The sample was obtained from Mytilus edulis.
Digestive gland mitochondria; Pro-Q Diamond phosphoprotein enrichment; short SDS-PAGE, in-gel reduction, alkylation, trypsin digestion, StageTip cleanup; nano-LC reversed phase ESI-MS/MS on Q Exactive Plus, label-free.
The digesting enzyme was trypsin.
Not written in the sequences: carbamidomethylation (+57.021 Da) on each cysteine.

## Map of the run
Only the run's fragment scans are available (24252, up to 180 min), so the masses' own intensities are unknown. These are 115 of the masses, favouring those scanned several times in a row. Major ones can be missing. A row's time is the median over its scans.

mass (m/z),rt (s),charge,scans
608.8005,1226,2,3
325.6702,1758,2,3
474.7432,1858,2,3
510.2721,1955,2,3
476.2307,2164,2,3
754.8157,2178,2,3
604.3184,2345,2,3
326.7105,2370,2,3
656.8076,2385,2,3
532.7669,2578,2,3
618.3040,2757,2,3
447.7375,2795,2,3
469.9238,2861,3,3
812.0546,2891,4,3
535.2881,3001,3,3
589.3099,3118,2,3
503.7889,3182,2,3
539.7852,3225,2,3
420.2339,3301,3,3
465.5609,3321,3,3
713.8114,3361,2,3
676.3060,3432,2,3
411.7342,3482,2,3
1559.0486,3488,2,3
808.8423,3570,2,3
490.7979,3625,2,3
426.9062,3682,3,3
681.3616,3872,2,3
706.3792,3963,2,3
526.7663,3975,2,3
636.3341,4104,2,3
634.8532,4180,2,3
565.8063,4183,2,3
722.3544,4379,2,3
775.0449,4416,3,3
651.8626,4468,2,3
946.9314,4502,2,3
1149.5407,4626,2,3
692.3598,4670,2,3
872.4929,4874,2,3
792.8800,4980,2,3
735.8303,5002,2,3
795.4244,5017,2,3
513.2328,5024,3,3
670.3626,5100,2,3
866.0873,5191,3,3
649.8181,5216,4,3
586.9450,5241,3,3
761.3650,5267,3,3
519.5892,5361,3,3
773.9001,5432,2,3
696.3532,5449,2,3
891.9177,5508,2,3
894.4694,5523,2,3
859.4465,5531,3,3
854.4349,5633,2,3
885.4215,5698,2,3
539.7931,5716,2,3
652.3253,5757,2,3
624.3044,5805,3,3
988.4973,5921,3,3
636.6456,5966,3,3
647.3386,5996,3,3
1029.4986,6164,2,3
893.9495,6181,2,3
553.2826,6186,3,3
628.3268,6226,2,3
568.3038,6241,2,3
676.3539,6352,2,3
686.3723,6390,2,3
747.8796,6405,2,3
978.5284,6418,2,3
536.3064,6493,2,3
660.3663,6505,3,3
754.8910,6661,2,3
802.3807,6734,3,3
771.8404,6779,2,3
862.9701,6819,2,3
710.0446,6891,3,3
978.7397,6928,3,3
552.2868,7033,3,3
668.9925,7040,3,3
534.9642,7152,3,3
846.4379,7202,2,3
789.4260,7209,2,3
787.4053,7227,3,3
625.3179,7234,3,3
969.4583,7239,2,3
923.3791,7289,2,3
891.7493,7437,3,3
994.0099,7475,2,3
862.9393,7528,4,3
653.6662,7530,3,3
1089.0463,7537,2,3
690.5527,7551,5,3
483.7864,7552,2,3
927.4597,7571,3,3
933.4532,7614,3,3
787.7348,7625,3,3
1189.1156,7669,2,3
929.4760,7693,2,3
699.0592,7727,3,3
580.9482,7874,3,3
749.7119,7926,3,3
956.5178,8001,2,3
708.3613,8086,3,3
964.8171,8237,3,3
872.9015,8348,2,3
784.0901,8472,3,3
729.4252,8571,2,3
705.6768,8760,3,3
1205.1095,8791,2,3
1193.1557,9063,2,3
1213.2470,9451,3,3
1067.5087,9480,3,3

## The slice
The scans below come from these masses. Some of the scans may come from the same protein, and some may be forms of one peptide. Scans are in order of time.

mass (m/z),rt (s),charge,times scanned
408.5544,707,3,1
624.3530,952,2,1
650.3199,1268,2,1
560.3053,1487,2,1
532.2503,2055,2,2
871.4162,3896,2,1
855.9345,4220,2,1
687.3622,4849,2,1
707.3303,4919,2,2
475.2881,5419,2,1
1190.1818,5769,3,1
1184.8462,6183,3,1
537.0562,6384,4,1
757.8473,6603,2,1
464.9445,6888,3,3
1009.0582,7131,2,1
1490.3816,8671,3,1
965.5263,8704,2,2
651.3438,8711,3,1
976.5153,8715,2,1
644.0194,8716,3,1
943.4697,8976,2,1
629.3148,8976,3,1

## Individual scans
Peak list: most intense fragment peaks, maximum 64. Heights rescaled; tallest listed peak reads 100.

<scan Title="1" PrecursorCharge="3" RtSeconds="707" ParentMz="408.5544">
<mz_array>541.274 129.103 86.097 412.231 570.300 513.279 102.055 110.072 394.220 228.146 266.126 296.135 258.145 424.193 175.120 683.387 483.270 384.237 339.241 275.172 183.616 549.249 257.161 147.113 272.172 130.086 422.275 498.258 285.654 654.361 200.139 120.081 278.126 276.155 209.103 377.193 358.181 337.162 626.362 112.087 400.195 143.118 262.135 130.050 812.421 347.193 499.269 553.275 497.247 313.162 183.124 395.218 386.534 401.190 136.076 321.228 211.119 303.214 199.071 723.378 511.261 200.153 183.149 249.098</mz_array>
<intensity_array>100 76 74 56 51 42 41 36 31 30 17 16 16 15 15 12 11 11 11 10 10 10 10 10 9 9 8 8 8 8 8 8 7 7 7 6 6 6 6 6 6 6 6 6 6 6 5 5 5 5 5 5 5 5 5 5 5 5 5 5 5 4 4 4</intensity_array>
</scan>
Shortlist:
* RAPSELSAHQK (prob. 0.99)
Source protein: Proteasome subunit alpha type (MEDL_52999, A0A8S3UDK6)
Peak annotations: 147.11 y1, 275.17 y2, 483.27 y4, 570.30 y5, 285.65 y5^2, 683.39 y6, 228.15 b2, 412.23 b4, 541.27 b5, 654.36 b6, 812.42 b8, 129.10 y1-18, 130.09 y1-17, 257.16 y2-18, 258.15 y2-17, 553.28 y5-17, 211.12 b2-17, 394.22 b4-18, 262.14 b5-18^2, 723.38 b7-18, 200.15 a2, 384.24 a4, 513.28 a5, 626.36 a6, 209.10 int AH, 266.13 int HQ, 278.13 int SAH-18, 296.14 int SAH, 337.16 int AHQ, 424.19 int SAHQ, 86.10 immonium L/I, 102.06 immonium E, 110.07 immonium H, 112.09 immonium R-17

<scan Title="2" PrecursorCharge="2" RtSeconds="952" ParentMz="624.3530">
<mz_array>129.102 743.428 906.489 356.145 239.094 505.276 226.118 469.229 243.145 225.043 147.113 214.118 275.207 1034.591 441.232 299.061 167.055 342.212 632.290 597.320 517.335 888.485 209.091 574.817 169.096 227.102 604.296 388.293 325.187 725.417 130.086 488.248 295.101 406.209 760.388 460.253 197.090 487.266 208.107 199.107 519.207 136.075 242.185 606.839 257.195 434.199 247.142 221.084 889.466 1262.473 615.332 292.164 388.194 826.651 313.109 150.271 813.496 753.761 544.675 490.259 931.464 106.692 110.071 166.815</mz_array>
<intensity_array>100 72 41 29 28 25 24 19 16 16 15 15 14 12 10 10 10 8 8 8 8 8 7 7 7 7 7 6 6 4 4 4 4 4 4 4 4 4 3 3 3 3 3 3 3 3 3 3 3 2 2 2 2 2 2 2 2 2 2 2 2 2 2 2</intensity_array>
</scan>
Shortlist:
* VNKYPEEIKK (prob. 0.99)
Source protein: ATPeF0D (MEDL_6716, A0A8S3Q7P2)
Peak annotations: 147.11 y1, 275.21 y2, 388.29 y3, 517.34 y4, 743.43 y6, 906.49 y7, 1034.59 y8, 574.82 y9^2, 214.12 b2, 342.21 b3, 505.28 b4, 129.10 y1-18, 130.09 y1-17, 257.20 y2-18, 725.42 y6-18, 888.49 y7-18, 889.47 y7-17, 197.09 b2-17, 325.19 b3-17, 487.27 b4-18, 488.25 b4-17, 199.11 int PE-28, 209.09 int PE-18, 227.10 int PE, 242.19 int IK, 243.15 int NK, 292.16 int KY, 356.15 int PEE, 406.21 int NKY, 469.23 int PEEI, 519.21 int YPEE, 597.32 int PEEIK, 136.08 immonium Y

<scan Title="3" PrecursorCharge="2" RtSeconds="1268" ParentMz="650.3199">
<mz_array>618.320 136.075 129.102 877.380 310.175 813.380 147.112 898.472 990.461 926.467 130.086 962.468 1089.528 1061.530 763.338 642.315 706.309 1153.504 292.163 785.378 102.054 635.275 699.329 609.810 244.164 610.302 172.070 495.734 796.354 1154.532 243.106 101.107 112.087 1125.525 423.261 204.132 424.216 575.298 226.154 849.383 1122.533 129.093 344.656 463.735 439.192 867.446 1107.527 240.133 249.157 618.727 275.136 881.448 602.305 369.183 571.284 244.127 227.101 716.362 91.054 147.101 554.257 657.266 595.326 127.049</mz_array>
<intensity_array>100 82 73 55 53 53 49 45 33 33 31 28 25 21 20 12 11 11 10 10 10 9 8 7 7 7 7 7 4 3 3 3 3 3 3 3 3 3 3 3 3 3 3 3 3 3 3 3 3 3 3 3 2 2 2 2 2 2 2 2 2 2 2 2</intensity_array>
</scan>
Shortlist:
* RM[Oxidation]ETTAGNLYK (prob. 0.99)
Source protein: Pyruvate dehydrogenase E1 component subunit alpha (MEDL_43508, A0A8S3THU1)
Peak annotations: 147.11 y1, 310.18 y2, 423.26 y3, 867.45 y8, 635.28 b5, 706.31 b6, 763.34 b7, 877.38 b8, 439.19 b8^2, 990.46 b9, 495.73 b9^2, 1153.50 b10, 129.10 y1-18, 130.09 y1-17, 292.16 y2-18, 1125.53 y10-18, 571.28 b5-64, 642.32 b6-64, 344.66 b6-18^2, 813.38 b8-64, 926.47 b9-64, 1089.53 b10-64, 849.38 a8, 962.47 a9, 618.32 p-64^2, 243.11 int AGN, 101.11 immonium K, 102.05 immonium E, 112.09 immonium R-17, 136.08 immonium Y

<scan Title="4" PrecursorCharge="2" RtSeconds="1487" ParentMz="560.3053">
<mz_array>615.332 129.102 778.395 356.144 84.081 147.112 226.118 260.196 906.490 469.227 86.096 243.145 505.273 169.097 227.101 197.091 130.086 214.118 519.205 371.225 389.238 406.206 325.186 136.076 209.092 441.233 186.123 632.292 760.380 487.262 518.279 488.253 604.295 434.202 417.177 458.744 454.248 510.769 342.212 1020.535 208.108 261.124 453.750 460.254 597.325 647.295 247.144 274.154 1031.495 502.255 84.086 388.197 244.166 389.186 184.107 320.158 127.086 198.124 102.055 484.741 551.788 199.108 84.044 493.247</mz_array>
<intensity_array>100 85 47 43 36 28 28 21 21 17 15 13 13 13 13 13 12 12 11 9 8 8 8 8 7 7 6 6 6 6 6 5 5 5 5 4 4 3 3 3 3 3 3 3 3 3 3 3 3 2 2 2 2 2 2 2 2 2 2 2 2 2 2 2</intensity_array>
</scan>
Relative to scan 2, this peptide measures about 128.10 Da lighter. Recurring here: that scan's b2, b3, b4 and y1. Shifted by that mass: scan 2's y3 to 260.20 (y2 here), y4 to 389.24 (y3 here), y6 to 615.33 (y5 here), y7 to 778.40 (y6 here), y8 to 906.49 (y7 here).
Shortlist:
* VNKYPEEIK (prob. 0.99)
Source protein: ATPeF0D (MEDL_6716, A0A8S3Q7P2)
Peak annotations: 147.11 y1, 260.20 y2, 389.24 y3, 518.28 y4, 615.33 y5, 778.40 y6, 906.49 y7, 453.75 y7^2, 1020.54 y8, 510.77 y8^2, 214.12 b2, 342.21 b3, 505.27 b4, 129.10 y1-18, 130.09 y1-17, 371.23 y3-18, 597.33 y5-18, 760.38 y6-18, 502.26 y8-17^2, 197.09 b2-17, 325.19 b3-17, 488.25 b4-17, 186.12 a2, 551.79 p-17^2, 199.11 int PE-28, 209.09 int PE-18, 227.10 int PE, 243.15 int NK, 261.12 int YP, 356.14 int PEE, 406.21 int NKY, 469.23 int PEEI, 519.21 int YPEE, 84.04 immonium E-18, 84.08 immonium K-17, 86.10 immonium L/I, 102.06 immonium E, 136.08 immonium Y

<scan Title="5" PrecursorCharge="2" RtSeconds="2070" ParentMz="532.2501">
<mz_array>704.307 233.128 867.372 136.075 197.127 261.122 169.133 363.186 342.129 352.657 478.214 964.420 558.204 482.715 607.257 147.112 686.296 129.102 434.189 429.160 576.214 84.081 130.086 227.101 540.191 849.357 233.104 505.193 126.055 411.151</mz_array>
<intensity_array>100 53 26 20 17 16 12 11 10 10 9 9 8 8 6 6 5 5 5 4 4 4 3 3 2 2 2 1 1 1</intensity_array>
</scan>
Shortlist:
* VPYPEDSEK (prob. 0.99)
Source protein: ATPeF0D (MEDL_6716, A0A8S3Q7P2)
Peak annotations: 147.11 y1, 363.19 y3, 478.21 y4, 607.26 y5, 704.31 y6, 352.66 y6^2, 867.37 y7, 434.19 y7^2, 964.42 y8, 482.72 y8^2, 197.13 b2, 129.10 y1-18, 130.09 y1-17, 686.30 y6-18, 849.36 y7-18, 169.13 a2, 227.10 int PE, 233.13 int PY-28, 261.12 int PY, 342.13 int PED, 429.16 int PEDS, 505.19 int YPED, 558.20 int PEDSE, 84.08 immonium K-17, 136.08 immonium Y

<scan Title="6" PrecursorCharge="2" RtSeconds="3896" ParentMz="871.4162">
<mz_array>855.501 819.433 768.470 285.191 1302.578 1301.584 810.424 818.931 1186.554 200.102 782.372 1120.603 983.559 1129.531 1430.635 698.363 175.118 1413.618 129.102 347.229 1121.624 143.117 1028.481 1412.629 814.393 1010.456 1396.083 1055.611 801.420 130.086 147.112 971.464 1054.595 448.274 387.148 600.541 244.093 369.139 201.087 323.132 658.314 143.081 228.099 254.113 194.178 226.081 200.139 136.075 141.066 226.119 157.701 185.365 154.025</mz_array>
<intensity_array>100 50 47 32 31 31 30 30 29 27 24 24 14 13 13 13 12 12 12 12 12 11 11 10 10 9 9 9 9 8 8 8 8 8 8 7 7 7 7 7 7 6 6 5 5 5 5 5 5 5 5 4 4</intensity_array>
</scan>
Shortlist:
* AAGIQDGTGGTDSYTSLK (prob. 0.99)
Source protein: Transporter svop-1,Synaptic vesicle 2-related protein (MEDL_49863, A0A8S3U0P3)
Peak annotations: 147.11 y1, 347.23 y3, 448.27 y4, 698.36 y6, 971.46 y9, 1028.48 y10, 1129.53 y11, 1186.55 y12, 1301.58 y13, 143.08 b2, 200.10 b3, 129.10 y1-18, 130.09 y1-17, 136.08 immonium Y, 1302.58 y13 isotope

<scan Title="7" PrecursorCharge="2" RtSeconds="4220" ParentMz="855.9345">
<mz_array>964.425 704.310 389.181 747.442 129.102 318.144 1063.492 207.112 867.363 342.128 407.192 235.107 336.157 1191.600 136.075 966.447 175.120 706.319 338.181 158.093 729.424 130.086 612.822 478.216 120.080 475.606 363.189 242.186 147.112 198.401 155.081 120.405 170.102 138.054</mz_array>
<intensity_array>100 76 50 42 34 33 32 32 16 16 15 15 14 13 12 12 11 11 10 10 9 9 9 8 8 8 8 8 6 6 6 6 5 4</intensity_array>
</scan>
Against scan 5, this peptide measures about 647.37 Da heavier. Shared peaks include that scan's y1, y3, y4, y6, y7 and y8.
Shortlist:
* AYTALKVPYPEDSEK (prob. 0.99)
Source protein: ATPeF0D (MEDL_6716, A0A8S3Q7P2)
Peak annotations: 147.11 y1, 363.19 y3, 478.22 y4, 704.31 y6, 867.36 y7, 964.43 y8, 1063.49 y9, 1191.60 y10, 235.11 b2, 336.16 b3, 407.19 b4, 747.44 b7, 129.10 y1-18, 130.09 y1-17, 318.14 b3-18, 389.18 b4-18, 729.42 b7-18, 207.11 a2, 242.19 int LK, 342.13 int PED, 136.08 immonium Y

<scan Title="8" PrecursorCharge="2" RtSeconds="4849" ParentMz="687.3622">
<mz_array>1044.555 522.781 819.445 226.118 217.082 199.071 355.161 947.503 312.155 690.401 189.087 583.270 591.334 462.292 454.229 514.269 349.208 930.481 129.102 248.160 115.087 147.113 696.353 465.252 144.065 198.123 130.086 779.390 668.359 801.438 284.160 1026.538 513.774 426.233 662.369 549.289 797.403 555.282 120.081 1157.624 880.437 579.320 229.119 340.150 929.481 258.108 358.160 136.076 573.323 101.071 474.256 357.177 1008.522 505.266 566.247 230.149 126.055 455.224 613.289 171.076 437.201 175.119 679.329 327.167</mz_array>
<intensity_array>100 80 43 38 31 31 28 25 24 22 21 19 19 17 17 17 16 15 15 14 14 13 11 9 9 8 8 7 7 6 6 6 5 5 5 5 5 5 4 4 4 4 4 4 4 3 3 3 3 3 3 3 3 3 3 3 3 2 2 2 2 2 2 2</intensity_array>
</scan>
Shortlist:
* DTLPQEVELTTK (prob. 0.99)
Source protein: Proteasome subunit alpha type (MEDL_52999, A0A8S3UDK6)
Peak annotations: 147.11 y1, 248.16 y2, 349.21 y3, 462.29 y4, 591.33 y5, 690.40 y6, 819.45 y7, 947.50 y8, 474.26 y8^2, 1044.56 y9, 522.78 y9^2, 579.32 y10^2, 217.08 b2, 555.28 b5, 129.10 y1-18, 130.09 y1-17, 230.15 y2-18, 573.32 y5-18, 801.44 y7-18, 930.48 y8-17, 465.25 y8-18^2, 1026.54 y9-18, 513.77 y9-18^2, 514.27 y9-17^2, 199.07 b2-18, 312.16 b3-18, 189.09 a2, 198.12 int PQ-28, 226.12 int PQ, 229.12 int EV, 258.11 int QE, 340.15 int EVE-18, 355.16 int PQE, 357.18 int QEV, 358.16 int EVE, 454.23 int PQEV, 583.27 int PQEVE, 696.35 int PQEVEL, 101.07 immonium Q

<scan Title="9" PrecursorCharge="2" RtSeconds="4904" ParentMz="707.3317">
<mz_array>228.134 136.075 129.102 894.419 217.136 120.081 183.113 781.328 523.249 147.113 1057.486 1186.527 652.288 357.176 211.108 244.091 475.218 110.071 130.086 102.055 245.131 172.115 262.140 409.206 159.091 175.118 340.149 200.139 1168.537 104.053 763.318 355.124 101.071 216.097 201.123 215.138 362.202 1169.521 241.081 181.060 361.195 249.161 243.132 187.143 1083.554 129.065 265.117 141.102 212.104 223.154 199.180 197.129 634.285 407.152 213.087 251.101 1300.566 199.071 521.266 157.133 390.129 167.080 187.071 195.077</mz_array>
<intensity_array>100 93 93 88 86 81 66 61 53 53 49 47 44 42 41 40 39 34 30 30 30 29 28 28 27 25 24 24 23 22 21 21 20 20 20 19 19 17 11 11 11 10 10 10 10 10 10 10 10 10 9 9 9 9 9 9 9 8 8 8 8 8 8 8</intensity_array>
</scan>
Shortlist:
* LNEYLEENFDK (prob. 0.75)
Peak annotations: 147.11 y1, 262.14 y2, 409.21 y3, 523.25 y4, 652.29 y5, 781.33 y6, 894.42 y7, 1057.49 y8, 1186.53 y9, 1300.57 y10, 228.13 b2, 357.18 b3, 129.10 y1-18, 130.09 y1-17, 634.29 y5-18, 763.32 y6-18, 211.11 b2-17, 340.15 b3-17, 200.14 a2, 215.14 int LE-28, 216.10 int NE-28, 243.13 int LE, 244.09 int NE, 407.15 int NEY, 102.06 immonium E, 120.08 immonium F, 136.08 immonium Y

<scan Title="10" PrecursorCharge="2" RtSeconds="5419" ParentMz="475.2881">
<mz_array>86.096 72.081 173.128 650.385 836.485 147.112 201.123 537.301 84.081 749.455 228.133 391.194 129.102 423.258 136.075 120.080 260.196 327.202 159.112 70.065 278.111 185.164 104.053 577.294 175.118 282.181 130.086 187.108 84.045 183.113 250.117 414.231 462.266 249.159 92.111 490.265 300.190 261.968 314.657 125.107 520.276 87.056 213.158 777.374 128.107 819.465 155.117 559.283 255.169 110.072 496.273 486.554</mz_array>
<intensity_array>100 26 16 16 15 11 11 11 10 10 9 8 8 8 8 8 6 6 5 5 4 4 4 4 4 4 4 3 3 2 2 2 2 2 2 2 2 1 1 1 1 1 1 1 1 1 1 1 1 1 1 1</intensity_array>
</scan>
Shortlist:
* LSVLNYLK (prob. 0.99)
Source protein: Pentatricopeptide repeat-containing protein (MEDL_7014, A0A8S3QDA2)
Peak annotations: 147.11 y1, 260.20 y2, 423.26 y3, 537.30 y4, 650.39 y5, 749.46 y6, 836.49 y7, 201.12 b2, 300.19 b3, 129.10 y1-18, 130.09 y1-17, 520.28 y4-17, 819.47 y7-17, 183.11 b2-18, 282.18 b3-18, 173.13 a2, 159.11 int SV-28, 185.16 int VL-28, 187.11 int SV, 213.16 int VL, 228.13 int LN, 250.12 int NY-28, 278.11 int NY, 327.20 int VLN, 391.19 int LNY, 414.23 int SVLN, 490.27 int VLNY, 72.08 immonium V, 84.08 immonium K-17, 86.10 immonium L/I, 87.06 immonium N, 136.08 immonium Y

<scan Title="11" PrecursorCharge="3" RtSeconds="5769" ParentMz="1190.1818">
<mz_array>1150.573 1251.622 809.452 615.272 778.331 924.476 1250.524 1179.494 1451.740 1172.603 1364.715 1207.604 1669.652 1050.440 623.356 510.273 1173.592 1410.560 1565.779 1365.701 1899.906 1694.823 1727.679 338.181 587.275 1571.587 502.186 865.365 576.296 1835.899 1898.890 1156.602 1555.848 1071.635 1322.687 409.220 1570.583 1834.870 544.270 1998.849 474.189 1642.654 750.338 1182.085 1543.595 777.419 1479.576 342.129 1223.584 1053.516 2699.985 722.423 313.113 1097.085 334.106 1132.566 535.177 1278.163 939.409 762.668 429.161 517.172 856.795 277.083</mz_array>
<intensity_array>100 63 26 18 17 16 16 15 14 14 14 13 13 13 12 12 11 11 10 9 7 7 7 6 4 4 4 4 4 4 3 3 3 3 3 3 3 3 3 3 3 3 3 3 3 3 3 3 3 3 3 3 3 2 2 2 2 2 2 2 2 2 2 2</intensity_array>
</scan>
Shortlist:
* GFCHLYSGQEACCVGM[Oxidation]ENSITPEDSVITAYR via the M+1 peak (prob. 0.99)
Source protein: Pyruvate dehydrogenase E1 component subunit alpha (MEDL_43508, A0A8S3THU1)
Peak annotations: 338.18 y2, 409.22 y3, 510.27 y4, 623.36 y5, 722.42 y6, 809.45 y7, 924.48 y8, 1053.52 y9, 1150.57 y10, 1251.62 y11, 1364.72 y12, 1451.74 y13, 1565.78 y14, 1694.82 y15, 1898.89 y17, 502.19 b4, 615.27 b5, 778.33 b6, 865.37 b7, 1050.44 b9, 1179.49 b10, 1250.52 b11, 1410.56 b12, 1570.58 b13, 1669.65 b14, 1132.57 y10-18, 474.19 a4, 587.28 a5, 750.34 a6, 334.11 int GM[Oxidation]E, 342.13 int PED, 429.16 int PEDS, 1571.59 b13 isotope, 1899.91 y17 isotope

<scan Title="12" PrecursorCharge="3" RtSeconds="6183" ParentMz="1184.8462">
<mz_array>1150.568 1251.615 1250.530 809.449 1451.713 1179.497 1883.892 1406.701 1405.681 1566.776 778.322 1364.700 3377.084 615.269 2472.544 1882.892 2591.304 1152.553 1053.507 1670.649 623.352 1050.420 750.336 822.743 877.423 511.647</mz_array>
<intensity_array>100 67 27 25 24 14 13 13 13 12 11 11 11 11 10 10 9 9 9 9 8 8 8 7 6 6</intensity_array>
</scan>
Shortlist:
* GFCHLYSGQEACCVGMEN[Deamidated]SITPEDSVITAYR (prob. 0.85)
* GFCHLYSGQEACCVGMENSITPEDSVITAYR via the M+1 peak (prob. 0.05)
Source protein: Pyruvate dehydrogenase E1 component subunit alpha (MEDL_43508, A0A8S3THU1)
Peak annotations, taking the likeliest candidate: 623.35 y5, 809.45 y7, 1053.51 y9, 1150.57 y10, 1251.62 y11, 1364.70 y12, 1451.71 y13, 1566.78 y14, 1883.89 y17, 615.27 b5, 778.32 b6, 1179.50 b10, 1250.53 b11, 750.34 a6

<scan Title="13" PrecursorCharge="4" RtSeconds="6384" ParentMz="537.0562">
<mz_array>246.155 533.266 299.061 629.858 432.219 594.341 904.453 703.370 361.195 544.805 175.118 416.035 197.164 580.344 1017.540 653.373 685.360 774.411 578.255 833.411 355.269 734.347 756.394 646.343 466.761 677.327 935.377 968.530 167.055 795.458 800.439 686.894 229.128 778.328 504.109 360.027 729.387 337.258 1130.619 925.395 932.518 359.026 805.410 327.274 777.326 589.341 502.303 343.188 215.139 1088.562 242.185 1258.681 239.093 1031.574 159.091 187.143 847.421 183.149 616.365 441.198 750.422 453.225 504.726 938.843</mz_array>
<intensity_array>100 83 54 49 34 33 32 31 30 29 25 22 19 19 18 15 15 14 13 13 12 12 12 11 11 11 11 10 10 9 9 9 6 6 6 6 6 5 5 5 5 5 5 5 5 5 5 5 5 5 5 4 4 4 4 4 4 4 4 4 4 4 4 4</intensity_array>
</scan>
Shortlist:
* KILPIDDHVGVAIAGLTADAR (prob. 0.99)
Source protein: Proteasome subunit alpha type (MEDL_52999, A0A8S3UDK6)
Peak annotations: 175.12 y1, 246.16 y2, 432.22 y4, 533.27 y5, 646.34 y6, 703.37 y7, 774.41 y8, 242.19 b2, 355.27 b3, 795.46 b7, 932.52 b8, 466.76 b8^2, 544.81 b10^2, 594.34 b11^2, 629.86 b12^2, 750.42 b15^2, 229.13 y2-17, 685.36 y7-18, 756.39 y8-18, 337.26 b3-18, 327.27 a3, 187.14 int LT-28, 215.14 int LT, 441.20 int PIDD, 578.26 int PIDDH, 677.33 int PIDDHV

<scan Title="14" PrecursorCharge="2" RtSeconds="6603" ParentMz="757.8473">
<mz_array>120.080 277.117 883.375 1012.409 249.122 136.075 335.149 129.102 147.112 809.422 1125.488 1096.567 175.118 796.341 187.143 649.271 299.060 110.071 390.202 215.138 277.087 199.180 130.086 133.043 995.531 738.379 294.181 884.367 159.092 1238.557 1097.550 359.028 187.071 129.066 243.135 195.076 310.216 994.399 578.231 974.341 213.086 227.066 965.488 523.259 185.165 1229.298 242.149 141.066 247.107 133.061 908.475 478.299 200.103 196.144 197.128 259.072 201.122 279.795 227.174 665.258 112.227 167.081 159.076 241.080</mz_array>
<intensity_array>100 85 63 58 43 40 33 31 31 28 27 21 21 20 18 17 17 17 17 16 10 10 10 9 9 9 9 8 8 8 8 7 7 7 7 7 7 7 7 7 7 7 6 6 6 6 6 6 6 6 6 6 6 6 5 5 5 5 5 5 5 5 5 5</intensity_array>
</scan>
Shortlist:
* FELIESFAQDCR (prob. 0.99)
Source protein: Pentatricopeptide repeat-containing protein (MEDL_7014, A0A8S3QDA2)
Peak annotations: 175.12 y1, 335.15 y2, 578.23 y4, 649.27 y5, 796.34 y6, 883.38 y7, 1012.41 y8, 1125.49 y9, 277.12 b2, 390.20 b3, 994.40 y8-18, 249.12 a2, 199.18 int LI-28, 200.10 int AQ, 215.14 int EL-28, 227.17 int LI, 243.14 int EL, 120.08 immonium F, 133.04 immonium C(cam)

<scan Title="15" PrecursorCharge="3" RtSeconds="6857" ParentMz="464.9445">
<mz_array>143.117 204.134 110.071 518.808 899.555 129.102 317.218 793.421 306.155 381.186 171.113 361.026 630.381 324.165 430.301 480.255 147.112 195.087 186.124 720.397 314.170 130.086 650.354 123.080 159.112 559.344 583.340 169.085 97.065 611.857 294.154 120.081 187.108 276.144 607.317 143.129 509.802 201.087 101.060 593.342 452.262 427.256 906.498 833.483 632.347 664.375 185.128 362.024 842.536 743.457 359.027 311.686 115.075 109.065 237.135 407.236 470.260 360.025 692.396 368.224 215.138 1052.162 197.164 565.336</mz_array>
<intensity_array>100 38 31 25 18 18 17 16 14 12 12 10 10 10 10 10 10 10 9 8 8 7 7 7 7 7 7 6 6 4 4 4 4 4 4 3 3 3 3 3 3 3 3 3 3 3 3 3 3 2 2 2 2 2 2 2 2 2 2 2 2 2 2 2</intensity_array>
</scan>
Shortlist:
* GISVHGVLAELIGK (prob. 0.99)
Source protein: Pyruvate dehydrogenase E1 component subunit alpha (MEDL_43508, A0A8S3THU1)
Peak annotations: 147.11 y1, 204.13 y2, 317.22 y3, 159.11 y3^2, 430.30 y4, 559.34 y5, 630.38 y6, 743.46 y7, 842.54 y8, 899.56 y9, 518.81 y10^2, 611.86 y12^2, 171.11 b2, 650.35 b7, 129.10 y1-18, 130.09 y1-17, 186.12 y2-18, 187.11 y2-17, 509.80 y10-18^2, 632.35 b7-18, 143.12 a2, 185.13 int LA, 195.09 int HG, 201.09 int AE, 237.14 int VH, 294.15 int VHG, 306.16 int SVH-18, 314.17 int LAE, 324.17 int SVH, 381.19 int SVHG, 407.24 int HGVL, 427.26 int LAEL, 110.07 immonium H

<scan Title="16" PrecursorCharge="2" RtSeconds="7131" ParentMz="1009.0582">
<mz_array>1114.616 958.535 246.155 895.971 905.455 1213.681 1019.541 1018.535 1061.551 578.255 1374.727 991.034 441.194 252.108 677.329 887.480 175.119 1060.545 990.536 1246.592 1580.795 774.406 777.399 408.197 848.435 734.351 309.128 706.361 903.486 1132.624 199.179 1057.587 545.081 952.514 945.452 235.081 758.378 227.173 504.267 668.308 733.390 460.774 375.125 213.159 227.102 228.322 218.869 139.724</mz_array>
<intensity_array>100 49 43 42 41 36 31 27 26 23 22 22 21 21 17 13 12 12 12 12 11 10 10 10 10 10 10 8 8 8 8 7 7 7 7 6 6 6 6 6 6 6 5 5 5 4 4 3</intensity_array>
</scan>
Relative to scan 13, the neutral mass is about 128.09 Da lighter. Recurring here: that scan's y1, y2 and y8. Moved by the same mass: that scan's b3 to 227.17 (b2 here).
Shortlist:
* ILPIDDHVGVAIAGLTADAR (prob. 0.99)
Source protein: Proteasome subunit alpha type (MEDL_52999, A0A8S3UDK6)
Peak annotations: 175.12 y1, 246.16 y2, 774.41 y8, 887.48 y9, 958.54 y10, 1057.59 y11, 1114.62 y12, 1213.68 y13, 733.39 y15^2, 1580.80 y16, 895.97 y18^2, 952.51 y19^2, 227.17 b2, 903.49 b8, 199.18 a2, 441.19 int PIDD, 578.26 int PIDDH
Apparently also in the isolation window: NHGVIM[Oxidation]PDANKENTLNQLIGAAFGAAGQR (3+, m/z 1008.50): 252.11 b2, 309.13 b3, 408.20 b4, 706.36 y7, 777.40 y8, 848.44 y9, 905.46 y10, 1018.54 y11

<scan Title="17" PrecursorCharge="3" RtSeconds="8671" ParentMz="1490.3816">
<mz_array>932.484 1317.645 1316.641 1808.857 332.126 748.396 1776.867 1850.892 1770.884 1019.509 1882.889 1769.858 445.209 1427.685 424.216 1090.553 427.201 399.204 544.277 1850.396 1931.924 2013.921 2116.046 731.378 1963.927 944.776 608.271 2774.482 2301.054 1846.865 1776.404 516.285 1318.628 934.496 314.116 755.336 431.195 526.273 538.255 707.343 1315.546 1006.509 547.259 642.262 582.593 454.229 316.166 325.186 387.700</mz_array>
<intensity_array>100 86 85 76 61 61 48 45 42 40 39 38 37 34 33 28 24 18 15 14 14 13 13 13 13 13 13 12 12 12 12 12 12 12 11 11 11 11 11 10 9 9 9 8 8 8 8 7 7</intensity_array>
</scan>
Shortlist:
* EMALVYFPSPEIDIDRPAM[Oxidation]YPFTPEVQPEASPSPLNYGGK (prob. 0.90)
Source protein: ATPeF0D (MEDL_6716, A0A8S3Q7P2)
Peak annotations: 424.22 y4, 538.26 y5, 748.40 y7, 932.48 y9, 1019.51 y10, 1090.55 y11, 1316.64 y13, 1769.86 y17, 332.13 b3, 445.21 b4, 544.28 b5, 707.34 b6, 1427.69 y14-17, 314.12 b3-18, 427.20 b4-18, 1808.86 b32-18^2, 516.29 a5, 316.17 int MAL, 325.19 int VQP, 454.23 int PEVQ, 1317.65 y13 isotope

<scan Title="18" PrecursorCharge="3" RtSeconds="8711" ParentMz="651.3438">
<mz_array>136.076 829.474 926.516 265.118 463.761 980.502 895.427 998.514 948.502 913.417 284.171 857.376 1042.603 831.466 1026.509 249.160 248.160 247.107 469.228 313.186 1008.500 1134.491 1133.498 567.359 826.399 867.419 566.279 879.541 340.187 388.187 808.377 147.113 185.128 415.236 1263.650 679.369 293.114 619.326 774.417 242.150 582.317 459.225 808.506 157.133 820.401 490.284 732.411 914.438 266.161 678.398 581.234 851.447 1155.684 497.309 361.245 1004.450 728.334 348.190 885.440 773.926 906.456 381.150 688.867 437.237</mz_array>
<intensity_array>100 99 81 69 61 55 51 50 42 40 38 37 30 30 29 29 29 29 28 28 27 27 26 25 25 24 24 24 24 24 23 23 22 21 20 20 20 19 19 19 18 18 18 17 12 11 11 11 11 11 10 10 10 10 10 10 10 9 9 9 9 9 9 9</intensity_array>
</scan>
Shortlist:
* EYIAVLDSLPPLEEITK with a sodium ion in place of a proton (+21.982 Da); the site is not settled (prob. 0.90)
Source protein: ATPeF0D (MEDL_6716, A0A8S3Q7P2)
Peak annotations: 147.11 y1, 248.16 y2, 361.25 y3, 490.28 y4, 619.33 y5, 732.41 y6, 829.47 y7, 415.24 y7^2, 926.52 y8, 463.76 y8^2, 1263.65 y11, 688.87 y12^2, 773.93 y14^2, 293.11 b2, 826.40 b7, 913.42 b8, 1026.51 b9, 388.19 b3-18, 459.23 b4-18, 808.38 b7-18, 895.43 b8-18, 1008.50 b9-18, 265.12 a2, 998.51 a9, 157.13 int IA-28, 185.13 int IA, 340.19 int PLE, 348.19 int YIA, 437.24 int PPLE, 469.23 int PLEE, 566.28 int PPLEE, 582.32 int PLEEI, 679.37 int PPLEEI, 136.08 immonium Y

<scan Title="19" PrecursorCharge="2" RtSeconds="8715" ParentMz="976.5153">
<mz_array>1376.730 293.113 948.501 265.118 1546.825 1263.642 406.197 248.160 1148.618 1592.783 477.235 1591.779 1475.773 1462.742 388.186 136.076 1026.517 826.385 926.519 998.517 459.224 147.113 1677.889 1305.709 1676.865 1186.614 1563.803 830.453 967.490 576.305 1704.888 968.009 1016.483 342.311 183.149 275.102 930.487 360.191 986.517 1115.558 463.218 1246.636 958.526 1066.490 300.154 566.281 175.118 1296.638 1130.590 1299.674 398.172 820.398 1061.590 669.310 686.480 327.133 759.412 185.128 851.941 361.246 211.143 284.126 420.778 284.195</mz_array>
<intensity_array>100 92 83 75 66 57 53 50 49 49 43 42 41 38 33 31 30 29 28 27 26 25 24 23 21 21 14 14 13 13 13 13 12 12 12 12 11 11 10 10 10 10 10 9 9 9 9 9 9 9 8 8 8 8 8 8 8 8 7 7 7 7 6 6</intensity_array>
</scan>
The same neutral mass as scan 18, at another charge and at about the same time. A modification may sit on another residue here, which would move the fragments between the two sites. Shared peaks include that scan's b2, y1, y2, y3 and y11.
Shortlist:
* EYIAVLDSLPPLEEITK with a sodium ion in place of a proton (+21.982 Da) (unlocalised) (prob. 0.90)
Source protein: ATPeF0D (MEDL_6716, A0A8S3Q7P2)
Peak annotations: 147.11 y1, 248.16 y2, 361.25 y3, 948.50 y8, 1061.59 y9, 1148.62 y10, 1263.64 y11, 1376.73 y12, 1475.77 y13, 1546.83 y14, 830.45 y15^2, 293.11 b2, 406.20 b3, 477.24 b4, 576.31 b5, 1462.74 b13, 1591.78 b14, 1704.89 b15, 930.49 y8-18, 1130.59 y10-18, 1246.64 y11-17, 275.10 b2-18, 388.19 b3-18, 459.22 b4-18, 986.52 b9-18, 265.12 a2, 1676.87 a15, 968.01 p-17^2, 183.15 int LP-28, 185.13 int IA, 211.14 int LP, 284.20 int IAV, 136.08 immonium Y, 1592.78 b14 isotope

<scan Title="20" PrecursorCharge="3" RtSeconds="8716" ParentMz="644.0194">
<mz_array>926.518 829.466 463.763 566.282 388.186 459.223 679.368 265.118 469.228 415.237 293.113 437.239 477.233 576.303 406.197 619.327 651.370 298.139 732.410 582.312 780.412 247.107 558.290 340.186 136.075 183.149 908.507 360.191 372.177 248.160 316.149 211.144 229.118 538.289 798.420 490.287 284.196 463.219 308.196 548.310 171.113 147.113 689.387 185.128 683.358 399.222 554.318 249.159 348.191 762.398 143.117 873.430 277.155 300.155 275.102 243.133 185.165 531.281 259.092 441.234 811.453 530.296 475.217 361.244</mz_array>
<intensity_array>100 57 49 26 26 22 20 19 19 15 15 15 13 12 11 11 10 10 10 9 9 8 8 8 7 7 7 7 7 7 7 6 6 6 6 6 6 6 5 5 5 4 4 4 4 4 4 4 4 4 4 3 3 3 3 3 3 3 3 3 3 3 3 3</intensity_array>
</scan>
Against scan 18, the neutral mass is about 21.97 Da lighter. The peaks in common include that scan's y3, y4, y5, y6, y7, y7^2, y8 and y8^2.
Shortlist:
* EYIAVLDSLPPLEEITK (prob. 0.99)
Source protein: ATPeF0D (MEDL_6716, A0A8S3Q7P2)
Peak annotations: 147.11 y1, 248.16 y2, 361.24 y3, 490.29 y4, 619.33 y5, 732.41 y6, 829.47 y7, 415.24 y7^2, 926.52 y8, 463.76 y8^2, 293.11 b2, 406.20 b3, 477.23 b4, 576.30 b5, 689.39 b6, 811.45 y7-18, 908.51 y8-18, 275.10 b2-18, 388.19 b3-18, 459.22 b4-18, 558.29 b5-18, 873.43 b8-18, 265.12 a2, 548.31 a5, 143.12 int AV-28, 171.11 int AV, 183.15 int LP-28, 185.13 int IA, 211.14 int LP, 229.12 int LD, 243.13 int LE, 249.16 int YI-28, 259.09 int EE, 277.16 int YI, 284.20 int IAV, 298.14 int LDS-18, 308.20 int LPP, 316.15 int LDS, 340.19 int PLE, 348.19 int YIA, 372.18 int LEE, 399.22 int AVLD, 437.24 int PPLE, 469.23 int PLEE, 566.28 int PPLEE, 582.31 int PLEEI, 679.37 int PPLEEI, 683.36 int PLEEIT, 136.08 immonium Y

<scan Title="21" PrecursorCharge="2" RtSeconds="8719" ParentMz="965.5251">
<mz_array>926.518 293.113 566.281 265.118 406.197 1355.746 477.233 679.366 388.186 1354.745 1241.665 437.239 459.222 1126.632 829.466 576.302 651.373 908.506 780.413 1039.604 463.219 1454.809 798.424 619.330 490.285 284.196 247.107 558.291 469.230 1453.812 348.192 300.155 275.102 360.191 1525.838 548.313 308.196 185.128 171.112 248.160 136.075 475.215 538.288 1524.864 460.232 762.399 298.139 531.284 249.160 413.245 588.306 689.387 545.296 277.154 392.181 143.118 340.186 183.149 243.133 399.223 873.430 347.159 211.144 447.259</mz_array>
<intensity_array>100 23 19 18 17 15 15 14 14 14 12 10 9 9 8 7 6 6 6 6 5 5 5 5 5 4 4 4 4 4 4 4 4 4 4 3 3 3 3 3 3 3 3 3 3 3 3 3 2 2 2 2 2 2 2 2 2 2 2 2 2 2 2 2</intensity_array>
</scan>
Same neutral mass as scan 20, at another charge and at about the same time. The peaks in common include scan 20's b4, b5, b6, y2, y4, y5, y7 and y8.
Shortlist:
* EYIAVLDSLPPLEEITK (prob. 0.99)
Source protein: ATPeF0D (MEDL_6716, A0A8S3Q7P2)
Peak annotations: 248.16 y2, 490.29 y4, 619.33 y5, 829.47 y7, 926.52 y8, 1039.60 y9, 1126.63 y10, 1241.67 y11, 1354.75 y12, 1453.81 y13, 293.11 b2, 406.20 b3, 477.23 b4, 576.30 b5, 689.39 b6, 908.51 y8-18, 275.10 b2-18, 388.19 b3-18, 459.22 b4-18, 558.29 b5-18, 873.43 b8-18, 265.12 a2, 143.12 int AV-28, 171.11 int AV, 183.15 int LP-28, 185.13 int IA, 211.14 int LP, 243.13 int LE, 249.16 int YI-28, 277.15 int YI, 284.20 int IAV, 308.20 int LPP, 340.19 int PLE, 348.19 int YIA, 399.22 int AVLD, 437.24 int PPLE, 447.26 int YIAV, 469.23 int PLEE, 566.28 int PPLEE, 679.37 int PPLEEI, 136.08 immonium Y, 1355.75 y12 isotope, 1454.81 y13 isotope

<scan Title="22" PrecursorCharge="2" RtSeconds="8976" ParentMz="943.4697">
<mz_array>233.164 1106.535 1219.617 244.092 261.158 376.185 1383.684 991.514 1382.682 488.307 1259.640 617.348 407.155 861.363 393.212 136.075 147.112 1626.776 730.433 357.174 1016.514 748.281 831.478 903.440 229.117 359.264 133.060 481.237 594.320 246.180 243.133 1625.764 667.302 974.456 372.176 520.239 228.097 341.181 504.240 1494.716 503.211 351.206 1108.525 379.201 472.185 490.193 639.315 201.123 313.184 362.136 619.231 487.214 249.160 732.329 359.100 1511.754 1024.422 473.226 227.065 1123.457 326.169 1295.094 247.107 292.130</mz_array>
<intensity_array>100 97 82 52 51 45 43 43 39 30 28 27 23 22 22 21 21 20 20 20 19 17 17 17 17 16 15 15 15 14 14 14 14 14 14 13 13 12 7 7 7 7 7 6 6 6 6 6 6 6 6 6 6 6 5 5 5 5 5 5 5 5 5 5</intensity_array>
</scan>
Shortlist:
* FLDQYLDCTLEELVK (prob. 0.99)
Source protein: Proteasome subunit alpha type (MEDL_52999, A0A8S3UDK6)
Peak annotations: 147.11 y1, 246.18 y2, 359.26 y3, 488.31 y4, 617.35 y5, 730.43 y6, 831.48 y7, 991.51 y8, 1106.54 y9, 1219.62 y10, 1382.68 y11, 1625.76 y13, 261.16 b2, 376.19 b3, 504.24 b4, 667.30 b5, 487.21 b4-17, 233.16 a2, 639.32 a5, 201.12 int LD-28, 229.12 int LD, 243.13 int LE, 244.09 int DQ, 292.13 int QY, 357.17 int LDQ, 372.18 int LEE, 407.16 int DQY, 490.19 int LDCT, 520.24 int LDQY, 136.08 immonium Y, 1383.68 y11 isotope, 1626.78 y13 isotope

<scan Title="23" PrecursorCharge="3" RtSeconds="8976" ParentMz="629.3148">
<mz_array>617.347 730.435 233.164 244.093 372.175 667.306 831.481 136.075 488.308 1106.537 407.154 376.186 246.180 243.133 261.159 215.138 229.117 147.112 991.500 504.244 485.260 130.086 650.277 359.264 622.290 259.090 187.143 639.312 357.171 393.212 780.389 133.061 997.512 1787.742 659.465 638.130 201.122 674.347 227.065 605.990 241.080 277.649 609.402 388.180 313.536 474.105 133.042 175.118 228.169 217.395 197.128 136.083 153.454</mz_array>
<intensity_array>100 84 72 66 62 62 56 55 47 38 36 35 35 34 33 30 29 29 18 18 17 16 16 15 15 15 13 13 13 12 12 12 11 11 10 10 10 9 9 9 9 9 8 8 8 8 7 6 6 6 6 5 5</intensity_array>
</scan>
Same neutral mass as scan 22, at another charge and at about the same time. Shared peaks include that scan's y2, y3, y4, y5, y6, y7, y8 and y9.
Shortlist:
* FLDQYLDCTLEELVK (prob. 0.99)
Source protein: Proteasome subunit alpha type (MEDL_52999, A0A8S3UDK6)
Peak annotations: 147.11 y1, 246.18 y2, 359.26 y3, 488.31 y4, 617.35 y5, 730.44 y6, 831.48 y7, 991.50 y8, 1106.54 y9, 261.16 b2, 376.19 b3, 504.24 b4, 667.31 b5, 780.39 b6, 130.09 y1-17, 228.17 y2-18, 650.28 b5-17, 233.16 a2, 639.31 a5, 187.14 int TL-28, 197.13 int TL-18, 201.12 int LD-28, 215.14 int TL, 229.12 int LD, 241.08 int EE-18, 243.13 int LE, 244.09 int DQ, 259.09 int EE, 372.18 int LEE, 407.15 int DQY, 485.26 int LEEL, 133.04 immonium C(cam), 136.08 immonium Y

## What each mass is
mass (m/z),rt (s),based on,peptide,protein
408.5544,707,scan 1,RAPSELSAHQK,Proteasome subunit alpha type (A0A8S3UDK6)
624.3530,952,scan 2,VNKYPEEIKK,ATPeF0D (A0A8S3Q7P2)
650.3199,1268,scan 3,RM[Oxidation]ETTAGNLYK,Pyruvate dehydrogenase E1 component subunit alpha (A0A8S3THU1)
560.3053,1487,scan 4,VNKYPEEIK,ATPeF0D (A0A8S3Q7P2)
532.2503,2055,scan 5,VPYPEDSEK,ATPeF0D (A0A8S3Q7P2)
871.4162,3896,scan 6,AAGIQDGTGGTDSYTSLK,"Transporter svop-1,Synaptic vesicle 2-related protein (A0A8S3U0P3)"
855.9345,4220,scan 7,AYTALKVPYPEDSEK,ATPeF0D (A0A8S3Q7P2)
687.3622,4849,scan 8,DTLPQEVELTTK,Proteasome subunit alpha type (A0A8S3UDK6)
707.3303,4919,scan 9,LNEYLEENFDK (uncertain),-
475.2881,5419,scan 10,LSVLNYLK,Pentatricopeptide repeat-containing protein (A0A8S3QDA2)
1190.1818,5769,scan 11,GFCHLYSGQEACCVGM[Oxidation]ENSITPEDSVITAYR via the M+1 peak,Pyruvate dehydrogenase E1 component subunit alpha (A0A8S3THU1)
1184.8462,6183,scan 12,GFCHLYSGQEACCVGMEN[Deamidated]SITPEDSVITAYR,Pyruvate dehydrogenase E1 component subunit alpha (A0A8S3THU1)
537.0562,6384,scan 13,KILPIDDHVGVAIAGLTADAR,Proteasome subunit alpha type (A0A8S3UDK6)
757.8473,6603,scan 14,FELIESFAQDCR,Pentatricopeptide repeat-containing protein (A0A8S3QDA2)
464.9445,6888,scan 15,GISVHGVLAELIGK,Pyruvate dehydrogenase E1 component subunit alpha (A0A8S3THU1)
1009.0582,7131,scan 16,ILPIDDHVGVAIAGLTADAR,Proteasome subunit alpha type (A0A8S3UDK6)
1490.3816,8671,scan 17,EMALVYFPSPEIDIDRPAM[Oxidation]YPFTPEVQPEASPSPLNYGGK,ATPeF0D (A0A8S3Q7P2)
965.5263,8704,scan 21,EYIAVLDSLPPLEEITK,ATPeF0D (A0A8S3Q7P2)
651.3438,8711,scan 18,EYIAVLDSLPPLEEITK with a sodium ion in place of a proton (+21.982 Da); the site is not settled,ATPeF0D (A0A8S3Q7P2)
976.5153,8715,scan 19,"EYIAVLDSLPPLEEITK plus a sodium ion in place of a proton (+21.982 Da), site not determined",ATPeF0D (A0A8S3Q7P2)
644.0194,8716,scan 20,EYIAVLDSLPPLEEITK,ATPeF0D (A0A8S3Q7P2)
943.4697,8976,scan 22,FLDQYLDCTLEELVK,Proteasome subunit alpha type (A0A8S3UDK6)
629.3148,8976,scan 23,FLDQYLDCTLEELVK,Proteasome subunit alpha type (A0A8S3UDK6)

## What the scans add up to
- Scans 1, 8, 13, 16, 22 and 23: 5 peptides of Proteasome subunit alpha type (MEDL_52999, A0A8S3UDK6). These scans cover residues 51-82, 175-189 and 197-208 of its 286 residues.
- Scans 2, 4, 5, 7, 17, 18, 19, 20 and 21: 6 peptides of ATPeF0D (MEDL_6716, A0A8S3Q7P2). These scans cover residues 42-51, 73-87 and 119-175 of its 177 residues.
- Scans 3, 11, 12 and 15: 3 peptides of Pyruvate dehydrogenase E1 component subunit alpha (MEDL_43508, A0A8S3THU1). These scans cover residues 68-78, 84-114 and 123-136 of its 384 residues.
- Scans 10 and 14: 2 peptides of Pentatricopeptide repeat-containing protein (MEDL_7014, A0A8S3QDA2). These scans cover residues 258-269 and 328-335 of its 428 residues.